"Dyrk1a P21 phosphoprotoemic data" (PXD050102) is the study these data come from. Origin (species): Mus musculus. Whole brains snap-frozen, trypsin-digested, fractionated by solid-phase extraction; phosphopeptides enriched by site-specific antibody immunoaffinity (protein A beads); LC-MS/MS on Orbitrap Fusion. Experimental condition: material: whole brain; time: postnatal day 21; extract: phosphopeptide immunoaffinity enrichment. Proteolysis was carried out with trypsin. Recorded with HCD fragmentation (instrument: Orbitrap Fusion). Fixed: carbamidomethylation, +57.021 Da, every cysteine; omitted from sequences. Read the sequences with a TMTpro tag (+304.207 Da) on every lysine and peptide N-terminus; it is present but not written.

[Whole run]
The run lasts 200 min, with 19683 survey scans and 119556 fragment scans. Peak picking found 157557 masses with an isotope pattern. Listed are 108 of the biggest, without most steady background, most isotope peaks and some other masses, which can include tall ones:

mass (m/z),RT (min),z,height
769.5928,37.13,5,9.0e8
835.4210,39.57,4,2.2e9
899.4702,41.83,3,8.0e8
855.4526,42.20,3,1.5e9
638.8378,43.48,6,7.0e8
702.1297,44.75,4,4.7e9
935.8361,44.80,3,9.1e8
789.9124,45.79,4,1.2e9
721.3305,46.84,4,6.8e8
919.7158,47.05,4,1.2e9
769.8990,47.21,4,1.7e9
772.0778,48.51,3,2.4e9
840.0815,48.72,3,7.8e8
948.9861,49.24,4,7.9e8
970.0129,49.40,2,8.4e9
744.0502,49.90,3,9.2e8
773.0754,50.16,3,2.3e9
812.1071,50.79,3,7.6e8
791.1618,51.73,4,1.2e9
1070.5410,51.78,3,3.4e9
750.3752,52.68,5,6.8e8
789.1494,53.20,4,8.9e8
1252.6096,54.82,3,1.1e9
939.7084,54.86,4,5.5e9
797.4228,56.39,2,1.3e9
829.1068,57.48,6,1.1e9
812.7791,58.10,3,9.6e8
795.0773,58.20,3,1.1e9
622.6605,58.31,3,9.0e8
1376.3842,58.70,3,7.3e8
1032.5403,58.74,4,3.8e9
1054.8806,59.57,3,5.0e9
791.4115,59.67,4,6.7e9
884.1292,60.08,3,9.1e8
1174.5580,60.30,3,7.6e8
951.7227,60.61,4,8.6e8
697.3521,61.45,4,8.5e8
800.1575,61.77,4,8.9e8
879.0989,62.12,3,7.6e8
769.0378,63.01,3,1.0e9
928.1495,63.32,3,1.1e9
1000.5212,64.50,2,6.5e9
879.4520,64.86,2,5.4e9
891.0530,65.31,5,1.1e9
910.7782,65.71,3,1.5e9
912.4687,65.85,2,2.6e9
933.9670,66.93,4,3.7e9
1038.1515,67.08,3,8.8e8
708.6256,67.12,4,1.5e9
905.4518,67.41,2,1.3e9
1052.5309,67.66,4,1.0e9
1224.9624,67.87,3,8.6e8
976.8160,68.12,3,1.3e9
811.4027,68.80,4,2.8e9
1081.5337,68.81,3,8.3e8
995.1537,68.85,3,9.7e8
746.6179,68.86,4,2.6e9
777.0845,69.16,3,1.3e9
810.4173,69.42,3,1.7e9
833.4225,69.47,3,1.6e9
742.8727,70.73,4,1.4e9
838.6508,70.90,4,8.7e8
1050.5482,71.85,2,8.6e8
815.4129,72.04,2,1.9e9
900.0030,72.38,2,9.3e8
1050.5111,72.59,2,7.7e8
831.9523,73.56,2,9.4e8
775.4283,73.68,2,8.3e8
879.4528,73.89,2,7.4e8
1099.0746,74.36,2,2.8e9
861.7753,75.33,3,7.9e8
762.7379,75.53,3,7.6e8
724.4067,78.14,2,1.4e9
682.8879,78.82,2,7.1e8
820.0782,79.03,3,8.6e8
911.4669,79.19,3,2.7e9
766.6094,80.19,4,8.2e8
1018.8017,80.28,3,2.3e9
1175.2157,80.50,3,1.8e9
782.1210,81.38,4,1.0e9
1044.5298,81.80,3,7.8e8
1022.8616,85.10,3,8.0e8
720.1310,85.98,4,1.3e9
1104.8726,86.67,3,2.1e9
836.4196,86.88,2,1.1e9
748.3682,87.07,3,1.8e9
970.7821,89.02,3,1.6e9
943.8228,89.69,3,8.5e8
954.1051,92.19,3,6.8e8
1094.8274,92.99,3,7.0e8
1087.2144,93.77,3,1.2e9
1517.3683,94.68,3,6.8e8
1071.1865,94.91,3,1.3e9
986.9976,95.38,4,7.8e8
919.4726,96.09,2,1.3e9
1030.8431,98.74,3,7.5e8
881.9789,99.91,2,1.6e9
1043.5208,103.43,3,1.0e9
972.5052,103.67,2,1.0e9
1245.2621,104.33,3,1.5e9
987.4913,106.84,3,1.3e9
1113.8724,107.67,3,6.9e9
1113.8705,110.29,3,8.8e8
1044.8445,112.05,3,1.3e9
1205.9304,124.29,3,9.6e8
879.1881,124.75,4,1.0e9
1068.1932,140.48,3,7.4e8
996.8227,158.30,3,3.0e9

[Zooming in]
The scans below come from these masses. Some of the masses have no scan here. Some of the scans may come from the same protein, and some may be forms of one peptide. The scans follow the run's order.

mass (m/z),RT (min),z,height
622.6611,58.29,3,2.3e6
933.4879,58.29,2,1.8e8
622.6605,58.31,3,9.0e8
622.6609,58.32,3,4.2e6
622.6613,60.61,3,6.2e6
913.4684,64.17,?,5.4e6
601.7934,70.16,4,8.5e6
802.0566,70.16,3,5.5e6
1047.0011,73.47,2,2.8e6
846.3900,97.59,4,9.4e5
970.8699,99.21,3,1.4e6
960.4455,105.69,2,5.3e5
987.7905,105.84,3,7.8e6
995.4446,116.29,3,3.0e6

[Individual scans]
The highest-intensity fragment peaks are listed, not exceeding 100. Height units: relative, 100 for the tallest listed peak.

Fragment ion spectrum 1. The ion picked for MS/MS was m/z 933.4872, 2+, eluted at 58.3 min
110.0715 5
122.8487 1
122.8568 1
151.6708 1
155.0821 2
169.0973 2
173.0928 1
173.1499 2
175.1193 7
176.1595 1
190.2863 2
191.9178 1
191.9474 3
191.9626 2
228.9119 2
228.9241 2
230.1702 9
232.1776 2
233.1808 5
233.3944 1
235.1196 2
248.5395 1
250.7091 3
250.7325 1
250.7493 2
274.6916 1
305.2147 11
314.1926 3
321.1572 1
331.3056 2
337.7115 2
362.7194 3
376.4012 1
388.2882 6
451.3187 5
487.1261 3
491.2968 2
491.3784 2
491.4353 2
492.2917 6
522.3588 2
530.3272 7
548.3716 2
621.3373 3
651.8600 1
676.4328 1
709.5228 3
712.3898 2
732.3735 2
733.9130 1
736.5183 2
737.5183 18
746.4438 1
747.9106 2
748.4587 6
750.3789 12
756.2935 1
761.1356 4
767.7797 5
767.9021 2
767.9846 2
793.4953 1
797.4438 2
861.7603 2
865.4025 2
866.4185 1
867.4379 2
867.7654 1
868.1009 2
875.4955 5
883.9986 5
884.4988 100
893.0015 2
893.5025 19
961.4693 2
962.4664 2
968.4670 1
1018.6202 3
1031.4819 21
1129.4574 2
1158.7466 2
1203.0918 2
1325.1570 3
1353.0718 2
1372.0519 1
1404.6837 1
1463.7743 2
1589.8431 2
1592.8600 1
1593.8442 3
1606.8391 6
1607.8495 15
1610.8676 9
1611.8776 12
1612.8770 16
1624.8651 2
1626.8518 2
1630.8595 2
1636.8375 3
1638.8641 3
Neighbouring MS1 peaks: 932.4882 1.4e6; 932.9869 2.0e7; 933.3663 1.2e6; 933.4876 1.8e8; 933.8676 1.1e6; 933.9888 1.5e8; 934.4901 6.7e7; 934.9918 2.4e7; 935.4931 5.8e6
Fragment annotation: 175.12 -> y1; 305.21 -> cleaved tag; 492.29 -> y4; 621.34 -> y5; 709.52 -> a1; 712.39 -> b7-H3PO4++; 732.37 -> y6-H2O; 737.52 -> b1; 747.91 -> b8-H3PO4++; 750.38 -> y6; 797.44 -> b9-H3PO4++; 865.40 -> y7; 884.50 -> precursor-H3PO4++; 1018.62 -> b4-H3PO4; 1031.48 -> y9-H3PO4; 1129.46 -> y9
Proposed sequence: KPS(+79.97)DEEFAVR - 99%
From: Rho guanine nucleotide exchange factor 7 (Arhgef7, Q9ES28)

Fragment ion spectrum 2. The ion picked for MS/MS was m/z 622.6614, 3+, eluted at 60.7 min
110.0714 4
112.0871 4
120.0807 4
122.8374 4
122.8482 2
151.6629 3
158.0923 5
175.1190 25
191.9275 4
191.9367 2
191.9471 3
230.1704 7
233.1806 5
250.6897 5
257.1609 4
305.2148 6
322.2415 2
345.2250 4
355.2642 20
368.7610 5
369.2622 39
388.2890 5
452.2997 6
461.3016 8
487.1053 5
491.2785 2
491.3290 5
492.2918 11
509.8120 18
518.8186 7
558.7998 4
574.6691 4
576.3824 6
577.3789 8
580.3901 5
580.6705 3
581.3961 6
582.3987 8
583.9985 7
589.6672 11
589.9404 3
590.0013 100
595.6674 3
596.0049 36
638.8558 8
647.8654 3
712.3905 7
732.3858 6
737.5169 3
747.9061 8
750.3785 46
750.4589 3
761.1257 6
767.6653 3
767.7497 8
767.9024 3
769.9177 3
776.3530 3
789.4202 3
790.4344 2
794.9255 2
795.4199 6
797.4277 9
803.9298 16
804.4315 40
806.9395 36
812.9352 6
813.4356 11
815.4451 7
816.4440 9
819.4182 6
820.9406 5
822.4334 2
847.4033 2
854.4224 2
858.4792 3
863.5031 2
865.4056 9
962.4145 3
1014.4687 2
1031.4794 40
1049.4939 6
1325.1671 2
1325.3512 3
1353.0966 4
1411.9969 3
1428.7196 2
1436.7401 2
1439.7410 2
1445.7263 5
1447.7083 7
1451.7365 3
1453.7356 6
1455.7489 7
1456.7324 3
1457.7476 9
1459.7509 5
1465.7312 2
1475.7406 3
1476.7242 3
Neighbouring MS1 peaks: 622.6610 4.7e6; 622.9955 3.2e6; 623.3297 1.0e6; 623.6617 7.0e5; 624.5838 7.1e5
The same neutral mass as scan 1, at another charge, but 2 min later. The peaks in common include that scan's b1, y1, y4, y6 and y7.
Fragment annotation: 112.09 -> imm R-NH3; 120.08 -> imm F; 158.09 -> y1-NH3; 175.12 -> y1; 257.16 -> y2-NH3; 305.21 -> cleaved tag; 345.23 -> y3; 369.26 -> b1++; 452.30 -> b3-H3PO4++; 492.29 -> y4; 509.81 -> b4-H3PO4++; 558.80 -> b4++; 590.00 -> precursor-H3PO4+++; 638.86 -> b6-H3PO4++; 712.39 -> b7-H3PO4++; 737.52 -> b1; 747.91 -> b8-H3PO4++; 750.38 -> y6; 865.41 -> y7; 1031.48 -> y9-H3PO4
Proposed sequence: KPS(+79.97)DEEFAVR - 99%
From: Rho guanine nucleotide exchange factor 7 (Arhgef7, Q9ES28)

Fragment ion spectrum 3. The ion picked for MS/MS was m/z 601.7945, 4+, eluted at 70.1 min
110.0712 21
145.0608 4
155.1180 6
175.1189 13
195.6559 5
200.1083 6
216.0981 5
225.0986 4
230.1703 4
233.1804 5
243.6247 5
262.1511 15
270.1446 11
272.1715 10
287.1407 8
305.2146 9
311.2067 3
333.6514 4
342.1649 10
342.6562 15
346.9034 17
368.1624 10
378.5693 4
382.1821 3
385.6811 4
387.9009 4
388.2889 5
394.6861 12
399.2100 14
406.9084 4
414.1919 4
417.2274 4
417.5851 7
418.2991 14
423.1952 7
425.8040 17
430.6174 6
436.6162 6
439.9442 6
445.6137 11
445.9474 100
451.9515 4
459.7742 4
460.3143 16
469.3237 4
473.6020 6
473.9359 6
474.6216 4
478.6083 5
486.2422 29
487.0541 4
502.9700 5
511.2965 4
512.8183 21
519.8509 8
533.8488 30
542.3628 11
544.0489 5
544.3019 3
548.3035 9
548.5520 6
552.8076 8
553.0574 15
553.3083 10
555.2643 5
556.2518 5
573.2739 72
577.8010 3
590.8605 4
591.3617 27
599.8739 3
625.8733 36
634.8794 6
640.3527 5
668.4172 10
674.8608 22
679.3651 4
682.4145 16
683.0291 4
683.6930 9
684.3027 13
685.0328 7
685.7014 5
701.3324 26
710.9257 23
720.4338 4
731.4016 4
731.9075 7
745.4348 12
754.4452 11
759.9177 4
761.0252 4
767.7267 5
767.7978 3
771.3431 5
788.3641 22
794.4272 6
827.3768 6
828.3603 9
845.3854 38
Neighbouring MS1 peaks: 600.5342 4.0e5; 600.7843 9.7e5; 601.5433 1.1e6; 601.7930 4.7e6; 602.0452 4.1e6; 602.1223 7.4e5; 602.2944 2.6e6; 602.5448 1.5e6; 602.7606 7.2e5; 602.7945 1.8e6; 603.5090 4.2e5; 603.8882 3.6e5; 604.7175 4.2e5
Fragment annotation: 110.07 -> imm H; 145.06 -> internal GS; 175.12 -> y1; 200.11 -> y3++; 216.10 -> internal SQ; 225.10 -> internal SH; 243.62 -> y4++; 262.15 -> y2; 287.14 -> y5++; 305.21 -> cleaved tag; 342.16 -> y6-H2O++; 342.66 -> y6-NH3++; 382.18 -> y3-NH3; 385.68 -> y7-H2O++; 394.69 -> y7++; 399.21 -> y3; 414.19 -> y8-H2O++; 418.30 -> b1; 423.20 -> y8++; 425.80 -> b2++; 460.31 -> b3-H3PO4++; 486.24 -> y4; 533.85 -> b4-H3PO4++; 555.26 -> y5-H2O; 556.25 -> y5-NH3; 573.27 -> y5; 591.36 -> b5-H3PO4++; 640.35 -> b5++; 674.86 -> b6-H3PO4++; 684.30 -> y6-NH3; 701.33 -> y6; 731.40 -> b7-H3PO4++; 731.91 -> b7-H3PO4++ iso1; 759.92 -> b8-H3PO4++; 771.34 -> y7-NH3; 788.36 -> y7; 827.38 -> y8-H2O; 828.36 -> y8-NH3; 845.39 -> y8
Proposed sequence: IKS(+79.97)FDS(+79.97)LGSQSSHSR - 99%
From: Rho guanine nucleotide exchange factor 7 (Arhgef7, Q9ES28)

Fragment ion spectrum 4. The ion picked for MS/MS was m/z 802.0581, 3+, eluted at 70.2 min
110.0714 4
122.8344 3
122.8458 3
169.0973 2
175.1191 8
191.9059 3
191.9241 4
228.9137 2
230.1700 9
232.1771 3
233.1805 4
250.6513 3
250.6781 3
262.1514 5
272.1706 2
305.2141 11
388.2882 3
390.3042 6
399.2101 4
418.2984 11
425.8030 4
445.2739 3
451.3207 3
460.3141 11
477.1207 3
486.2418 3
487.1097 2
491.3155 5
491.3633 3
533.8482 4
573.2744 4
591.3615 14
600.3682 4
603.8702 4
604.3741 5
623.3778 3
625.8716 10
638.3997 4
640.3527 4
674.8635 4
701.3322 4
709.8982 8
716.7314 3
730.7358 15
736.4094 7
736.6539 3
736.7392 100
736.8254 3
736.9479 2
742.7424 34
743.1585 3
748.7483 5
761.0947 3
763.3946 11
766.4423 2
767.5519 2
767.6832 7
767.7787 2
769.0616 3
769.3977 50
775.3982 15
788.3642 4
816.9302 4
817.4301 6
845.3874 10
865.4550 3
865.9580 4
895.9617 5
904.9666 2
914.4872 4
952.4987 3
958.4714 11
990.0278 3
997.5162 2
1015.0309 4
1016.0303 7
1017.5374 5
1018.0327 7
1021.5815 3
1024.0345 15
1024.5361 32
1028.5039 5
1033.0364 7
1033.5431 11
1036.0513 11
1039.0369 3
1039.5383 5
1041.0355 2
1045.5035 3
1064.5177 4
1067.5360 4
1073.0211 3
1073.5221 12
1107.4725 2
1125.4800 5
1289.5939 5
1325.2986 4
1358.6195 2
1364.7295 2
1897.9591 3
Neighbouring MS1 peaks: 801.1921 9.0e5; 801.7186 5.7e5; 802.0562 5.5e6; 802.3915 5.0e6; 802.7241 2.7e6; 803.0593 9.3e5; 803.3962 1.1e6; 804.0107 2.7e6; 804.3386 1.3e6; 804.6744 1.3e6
The same neutral mass as scan 3, at another charge and at about the same time. Shared peaks include scan 3's y1, y2, y3, y4, y5, y6, y7 and y8.
Fragment annotation: 110.07 -> imm H; 175.12 -> y1; 262.15 -> y2; 305.21 -> cleaved tag; 390.30 -> a1; 399.21 -> y3; 418.30 -> b1; 425.80 -> b2++; 460.31 -> b3-H3PO4++; 486.24 -> y4; 533.85 -> b4-H3PO4++; 573.27 -> y5; 591.36 -> b5-H3PO4++; 640.35 -> b5++; 674.86 -> b6-H3PO4++; 701.33 -> y6; 769.40 -> precursor-H3PO4+++; 788.36 -> y7; 845.39 -> y8; 958.47 -> y9; 1289.59 -> y12-H3PO4
Proposed sequence: IKS(+79.97)FDS(+79.97)LGSQSSHSR - 99%
From: Rho guanine nucleotide exchange factor 7 (Arhgef7, Q9ES28)

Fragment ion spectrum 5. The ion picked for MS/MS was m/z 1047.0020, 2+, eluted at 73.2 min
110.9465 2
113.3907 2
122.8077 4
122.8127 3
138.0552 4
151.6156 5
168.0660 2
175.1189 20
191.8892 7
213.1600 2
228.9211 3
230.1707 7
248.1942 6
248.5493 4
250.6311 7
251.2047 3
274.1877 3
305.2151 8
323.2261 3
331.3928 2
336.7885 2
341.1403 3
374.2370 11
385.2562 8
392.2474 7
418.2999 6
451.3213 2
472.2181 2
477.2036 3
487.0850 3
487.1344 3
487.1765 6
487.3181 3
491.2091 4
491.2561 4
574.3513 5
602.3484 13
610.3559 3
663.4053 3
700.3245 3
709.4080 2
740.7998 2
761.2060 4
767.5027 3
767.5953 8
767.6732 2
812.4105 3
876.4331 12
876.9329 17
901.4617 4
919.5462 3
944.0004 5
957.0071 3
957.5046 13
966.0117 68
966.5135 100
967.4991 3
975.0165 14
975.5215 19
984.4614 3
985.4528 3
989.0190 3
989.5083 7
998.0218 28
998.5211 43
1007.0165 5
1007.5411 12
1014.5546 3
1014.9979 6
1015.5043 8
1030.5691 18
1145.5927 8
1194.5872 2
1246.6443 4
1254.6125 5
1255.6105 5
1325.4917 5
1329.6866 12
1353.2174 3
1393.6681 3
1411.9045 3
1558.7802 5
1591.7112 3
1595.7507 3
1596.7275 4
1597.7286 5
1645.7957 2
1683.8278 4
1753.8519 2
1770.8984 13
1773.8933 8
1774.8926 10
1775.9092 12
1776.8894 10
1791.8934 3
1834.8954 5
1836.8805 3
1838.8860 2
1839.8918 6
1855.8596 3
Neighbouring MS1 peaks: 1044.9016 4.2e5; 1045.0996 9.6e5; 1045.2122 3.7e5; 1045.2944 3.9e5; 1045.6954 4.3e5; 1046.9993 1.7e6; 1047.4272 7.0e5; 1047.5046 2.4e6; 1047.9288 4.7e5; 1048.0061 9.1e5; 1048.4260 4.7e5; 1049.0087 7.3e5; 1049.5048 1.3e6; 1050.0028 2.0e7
Fragment annotation: 175.12 -> y1; 274.19 -> y2; 305.22 -> cleaved tag; 472.22 -> b1; 487.32 -> b2-H3PO4; 602.35 -> b3-H3PO4; 700.32 -> b3; 998.02 -> precursor-H3PO4++; 998.52 -> precursor-H3PO4++ iso1; 1015.00 -> precursor-CH4SO++; 1015.50 -> precursor-CH4SO++ iso1; 1030.57 -> y9; 1145.59 -> y10; 1246.64 -> y11; 1393.67 -> y12
Proposed sequence: S(+79.97)LDM(+15.99)TDNTNSQLVVR - 90%
From: Rho guanine nucleotide exchange factor 7 (Arhgef7, Q9ES28)

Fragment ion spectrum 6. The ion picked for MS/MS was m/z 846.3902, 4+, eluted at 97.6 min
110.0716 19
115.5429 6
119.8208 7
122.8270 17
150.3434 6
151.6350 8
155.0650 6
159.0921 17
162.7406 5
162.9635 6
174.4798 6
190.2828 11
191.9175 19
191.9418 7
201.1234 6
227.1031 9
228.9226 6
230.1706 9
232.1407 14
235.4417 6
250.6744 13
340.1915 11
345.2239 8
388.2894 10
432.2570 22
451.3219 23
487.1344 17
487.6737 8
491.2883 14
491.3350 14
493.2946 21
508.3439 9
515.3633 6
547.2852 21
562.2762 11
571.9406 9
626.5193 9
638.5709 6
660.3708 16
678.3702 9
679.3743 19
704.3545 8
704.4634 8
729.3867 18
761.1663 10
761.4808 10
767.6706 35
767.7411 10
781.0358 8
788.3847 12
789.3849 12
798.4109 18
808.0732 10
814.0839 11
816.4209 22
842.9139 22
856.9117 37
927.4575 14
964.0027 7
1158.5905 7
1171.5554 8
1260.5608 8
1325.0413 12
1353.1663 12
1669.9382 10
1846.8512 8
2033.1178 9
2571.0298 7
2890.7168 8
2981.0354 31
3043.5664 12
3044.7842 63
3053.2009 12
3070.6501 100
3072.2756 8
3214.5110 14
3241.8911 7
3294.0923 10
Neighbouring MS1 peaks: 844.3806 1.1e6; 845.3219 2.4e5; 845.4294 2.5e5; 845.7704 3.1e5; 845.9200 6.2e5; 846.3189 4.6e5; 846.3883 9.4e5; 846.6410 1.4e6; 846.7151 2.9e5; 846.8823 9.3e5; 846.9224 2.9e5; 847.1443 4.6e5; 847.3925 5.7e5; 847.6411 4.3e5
Fragment annotation: 110.07 -> imm H; 159.09 -> imm W; 232.14 -> y2; 345.22 -> y3; 432.26 -> y4; 493.29 -> b2; 547.29 -> y5; 660.37 -> y6; 679.37 -> b3; 704.35 -> b16+++; 729.39 -> y7-H3PO4; 781.04 -> b18+++; 788.38 -> b11++; 816.42 -> y8-H3PO4; 856.91 -> b12++
Proposed sequence: STWQGTDLMHNHVLADDDQSS(+79.97)LDSLGR - 95%
From: Rho guanine nucleotide exchange factor 7 (Arhgef7, Q9ES28)

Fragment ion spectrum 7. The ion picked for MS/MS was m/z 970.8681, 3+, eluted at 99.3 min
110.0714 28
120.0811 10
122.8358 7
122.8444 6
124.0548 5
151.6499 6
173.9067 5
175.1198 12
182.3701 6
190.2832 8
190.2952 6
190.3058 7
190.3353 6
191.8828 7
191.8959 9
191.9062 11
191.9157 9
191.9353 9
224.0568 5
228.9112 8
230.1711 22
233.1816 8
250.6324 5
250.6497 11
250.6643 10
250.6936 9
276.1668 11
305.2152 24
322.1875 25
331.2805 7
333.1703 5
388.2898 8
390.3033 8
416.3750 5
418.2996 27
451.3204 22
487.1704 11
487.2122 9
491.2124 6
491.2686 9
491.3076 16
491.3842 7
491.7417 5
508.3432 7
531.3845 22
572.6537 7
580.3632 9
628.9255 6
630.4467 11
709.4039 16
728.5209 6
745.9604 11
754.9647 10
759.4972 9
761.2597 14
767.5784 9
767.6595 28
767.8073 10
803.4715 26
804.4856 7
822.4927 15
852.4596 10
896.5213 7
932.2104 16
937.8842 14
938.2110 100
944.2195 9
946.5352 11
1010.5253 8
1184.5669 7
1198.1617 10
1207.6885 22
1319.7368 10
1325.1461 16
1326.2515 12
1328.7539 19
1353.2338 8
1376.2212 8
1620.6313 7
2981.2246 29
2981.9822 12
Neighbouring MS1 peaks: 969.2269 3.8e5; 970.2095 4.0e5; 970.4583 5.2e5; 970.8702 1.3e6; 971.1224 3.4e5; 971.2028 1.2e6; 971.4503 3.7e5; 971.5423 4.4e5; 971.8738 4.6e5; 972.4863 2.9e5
Fragment annotation: 305.22 -> cleaved tag; 390.30 -> a1; 418.30 -> b1; 451.32 -> y1; 531.38 -> b2; 580.36 -> y2; 630.45 -> b3; 709.40 -> y3; 745.96 -> b8-H3PO4++; 759.50 -> b4; 803.47 -> b9-H3PO4++; 804.49 -> y4-H2O; 822.49 -> y4; 852.46 -> b9++; 938.21 -> precursor-H3PO4+++; 946.54 -> b12-H3PO4++; 1198.16 -> y16-H3PO4++; 1207.69 -> y8
Proposed sequence: IIVEET(+79.97)KSN(+0.98)GQTVIEEK - 90%
From: Rho guanine nucleotide exchange factor 7 (Arhgef7, Q9ES28)

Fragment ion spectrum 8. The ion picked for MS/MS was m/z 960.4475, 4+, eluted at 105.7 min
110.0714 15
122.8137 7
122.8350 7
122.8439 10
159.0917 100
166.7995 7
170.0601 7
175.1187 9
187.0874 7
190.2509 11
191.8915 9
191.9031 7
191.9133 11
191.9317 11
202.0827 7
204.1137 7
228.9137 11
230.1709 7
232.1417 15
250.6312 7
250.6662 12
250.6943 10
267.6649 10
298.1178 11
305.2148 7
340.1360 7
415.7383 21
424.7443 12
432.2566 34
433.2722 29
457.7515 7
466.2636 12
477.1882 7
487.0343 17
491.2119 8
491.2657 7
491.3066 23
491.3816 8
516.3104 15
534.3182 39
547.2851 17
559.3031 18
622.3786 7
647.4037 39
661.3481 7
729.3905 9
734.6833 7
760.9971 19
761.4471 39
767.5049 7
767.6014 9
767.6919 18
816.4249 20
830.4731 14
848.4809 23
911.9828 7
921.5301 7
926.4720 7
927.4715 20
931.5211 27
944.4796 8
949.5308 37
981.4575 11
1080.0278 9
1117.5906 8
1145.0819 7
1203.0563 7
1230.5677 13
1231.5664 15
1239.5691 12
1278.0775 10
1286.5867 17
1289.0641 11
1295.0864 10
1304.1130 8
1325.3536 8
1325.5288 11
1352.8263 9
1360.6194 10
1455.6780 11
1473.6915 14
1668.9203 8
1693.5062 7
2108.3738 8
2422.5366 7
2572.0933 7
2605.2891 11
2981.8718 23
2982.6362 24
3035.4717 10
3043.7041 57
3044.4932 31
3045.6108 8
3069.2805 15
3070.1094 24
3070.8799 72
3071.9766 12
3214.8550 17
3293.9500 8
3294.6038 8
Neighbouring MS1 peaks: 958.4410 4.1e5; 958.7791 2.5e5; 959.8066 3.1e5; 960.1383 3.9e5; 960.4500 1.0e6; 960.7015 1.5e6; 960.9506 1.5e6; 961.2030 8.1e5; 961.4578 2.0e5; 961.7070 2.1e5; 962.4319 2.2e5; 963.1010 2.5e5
Relative to scan 6, this peptide measures about 456.23 Da heavier. Recurring here: scan 6's y2, y4 and y5. Shifted by that mass: that scan's b2 to 949.53 (b6 here).
Fragment annotation: 110.07 -> imm H; 159.09 -> imm W; 175.12 -> y1; 232.14 -> y2; 305.21 -> cleaved tag; 432.26 -> y4; 433.27 -> b1; 516.31 -> b2-H2O; 534.32 -> b2; 547.29 -> y5; 647.40 -> b3; 729.39 -> y7-H3PO4; 761.45 -> b4; 816.42 -> y8-H3PO4; 830.47 -> b5-H2O; 848.48 -> b5; 921.53 -> a6; 931.52 -> b6-H2O; 944.48 -> y9-H3PO4; 949.53 -> b6; 1117.59 -> b7-H2O; 1239.57 -> y23-H3PO4++; 1473.69 -> y14-H3PO4
Proposed sequence: QTLNSTWQGTDLMHNHVLADDDQSS(+79.97)LDSLGR - 85%; else QTLNSTWQGTDLMHNHVLADDDQS(+79.97)SLDSLGR - 10%
From: Rho guanine nucleotide exchange factor 7 (Arhgef7, Q9ES28)

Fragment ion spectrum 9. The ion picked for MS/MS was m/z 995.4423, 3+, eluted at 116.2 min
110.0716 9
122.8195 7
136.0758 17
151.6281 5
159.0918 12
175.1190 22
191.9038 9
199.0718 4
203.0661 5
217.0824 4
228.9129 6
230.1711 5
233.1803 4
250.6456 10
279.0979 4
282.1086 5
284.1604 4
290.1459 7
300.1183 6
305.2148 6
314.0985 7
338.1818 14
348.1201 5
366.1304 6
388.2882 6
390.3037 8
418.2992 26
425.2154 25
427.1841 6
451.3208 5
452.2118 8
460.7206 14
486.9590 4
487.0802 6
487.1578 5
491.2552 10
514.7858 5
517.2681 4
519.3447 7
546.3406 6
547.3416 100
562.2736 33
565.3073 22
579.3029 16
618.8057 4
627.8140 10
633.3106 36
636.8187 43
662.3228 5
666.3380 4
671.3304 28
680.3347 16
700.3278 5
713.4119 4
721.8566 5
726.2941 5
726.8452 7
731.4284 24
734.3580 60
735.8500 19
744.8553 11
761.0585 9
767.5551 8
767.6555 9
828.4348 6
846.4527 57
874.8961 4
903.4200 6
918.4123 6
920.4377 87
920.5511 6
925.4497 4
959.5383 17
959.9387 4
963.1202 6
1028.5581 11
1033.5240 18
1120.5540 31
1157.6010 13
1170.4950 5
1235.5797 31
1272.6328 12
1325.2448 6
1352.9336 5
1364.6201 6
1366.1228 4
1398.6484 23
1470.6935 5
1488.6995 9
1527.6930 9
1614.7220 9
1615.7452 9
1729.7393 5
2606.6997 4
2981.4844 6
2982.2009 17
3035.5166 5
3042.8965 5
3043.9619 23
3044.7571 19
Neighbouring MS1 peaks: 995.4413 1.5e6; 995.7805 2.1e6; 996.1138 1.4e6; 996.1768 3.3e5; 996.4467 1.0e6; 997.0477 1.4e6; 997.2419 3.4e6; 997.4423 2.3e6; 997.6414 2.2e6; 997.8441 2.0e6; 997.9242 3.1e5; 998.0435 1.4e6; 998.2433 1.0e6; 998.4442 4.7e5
Fragment annotation: 110.07 -> imm H; 136.08 -> imm Y; 159.09 -> imm W; 175.12 -> y1; 199.07 -> internal SE-H2O; 203.07 -> internal SD; 217.08 -> internal SE; 279.10 -> internal YD; 282.11 -> internal PSD-H2O; 300.12 -> internal PSD; 305.21 -> cleaved tag; 338.18 -> y2; 348.12 -> internal YDS-H2O; 366.13 -> internal YDS; 390.30 -> a1; 418.30 -> b1; 425.22 -> y3; 452.21 -> y7-NH3++; 460.72 -> y7++; 517.27 -> y8++; 519.34 -> a2; 547.34 -> b2; 562.27 -> y4; 633.31 -> y5; 713.41 -> b4-H2O; 731.43 -> b4; 734.36 -> y6; 828.43 -> b5-H2O; 846.45 -> b5; 903.42 -> y7-NH3; 920.44 -> y7; 959.54 -> b6; 1028.56 -> b7-H3PO4; 1033.52 -> y8; 1120.55 -> y9; 1157.60 -> b8-H3PO4; 1235.58 -> y10; 1272.63 -> b9-H3PO4; 1398.65 -> y11; 1488.70 -> b11-H3PO4; 1527.69 -> y12; 1614.72 -> y13; 1729.74 -> y14
Proposed sequence: LEPSDLS(+79.97)EDSEYDSIWTAHSYR - 99%
From: Rho guanine nucleotide exchange factor 7 (Arhgef7, Q9ES28)

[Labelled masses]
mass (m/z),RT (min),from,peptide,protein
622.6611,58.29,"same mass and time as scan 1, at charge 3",KPS(+79.97)DEEFAVR,Arhgef7
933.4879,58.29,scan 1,KPS(+79.97)DEEFAVR,Arhgef7
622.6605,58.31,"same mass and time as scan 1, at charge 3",KPS(+79.97)DEEFAVR,Arhgef7
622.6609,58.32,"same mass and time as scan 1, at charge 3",KPS(+79.97)DEEFAVR,Arhgef7
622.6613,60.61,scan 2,KPS(+79.97)DEEFAVR,Arhgef7
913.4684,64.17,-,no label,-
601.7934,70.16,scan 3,IKS(+79.97)FDS(+79.97)LGSQSSHSR,Arhgef7
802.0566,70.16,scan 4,IKS(+79.97)FDS(+79.97)LGSQSSHSR,Arhgef7
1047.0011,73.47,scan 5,S(+79.97)LDM(+15.99)TDNTNSQLVVR,Arhgef7
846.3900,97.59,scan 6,STWQGTDLMHNHVLADDDQSS(+79.97)LDSLGR,Arhgef7
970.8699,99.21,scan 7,IIVEET(+79.97)KSN(+0.98)GQTVIEEK,Arhgef7
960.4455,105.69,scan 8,QTLNSTWQGTDLMHNHVLADDDQSS(+79.97)LDSLGR (site uncertain),Arhgef7
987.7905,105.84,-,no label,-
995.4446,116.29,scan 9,LEPSDLS(+79.97)EDSEYDSIWTAHSYR,Arhgef7

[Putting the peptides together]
- Scans 1, 2, 3, 4, 5, 6, 7, 8 and 9: 7 peptides of Rho guanine nucleotide exchange factor 7 (Arhgef7, Q9ES28). These scans cover residues 130-144, 155-169, 671-680, 707-737, 744-765 and 788-804 of its 862 residues.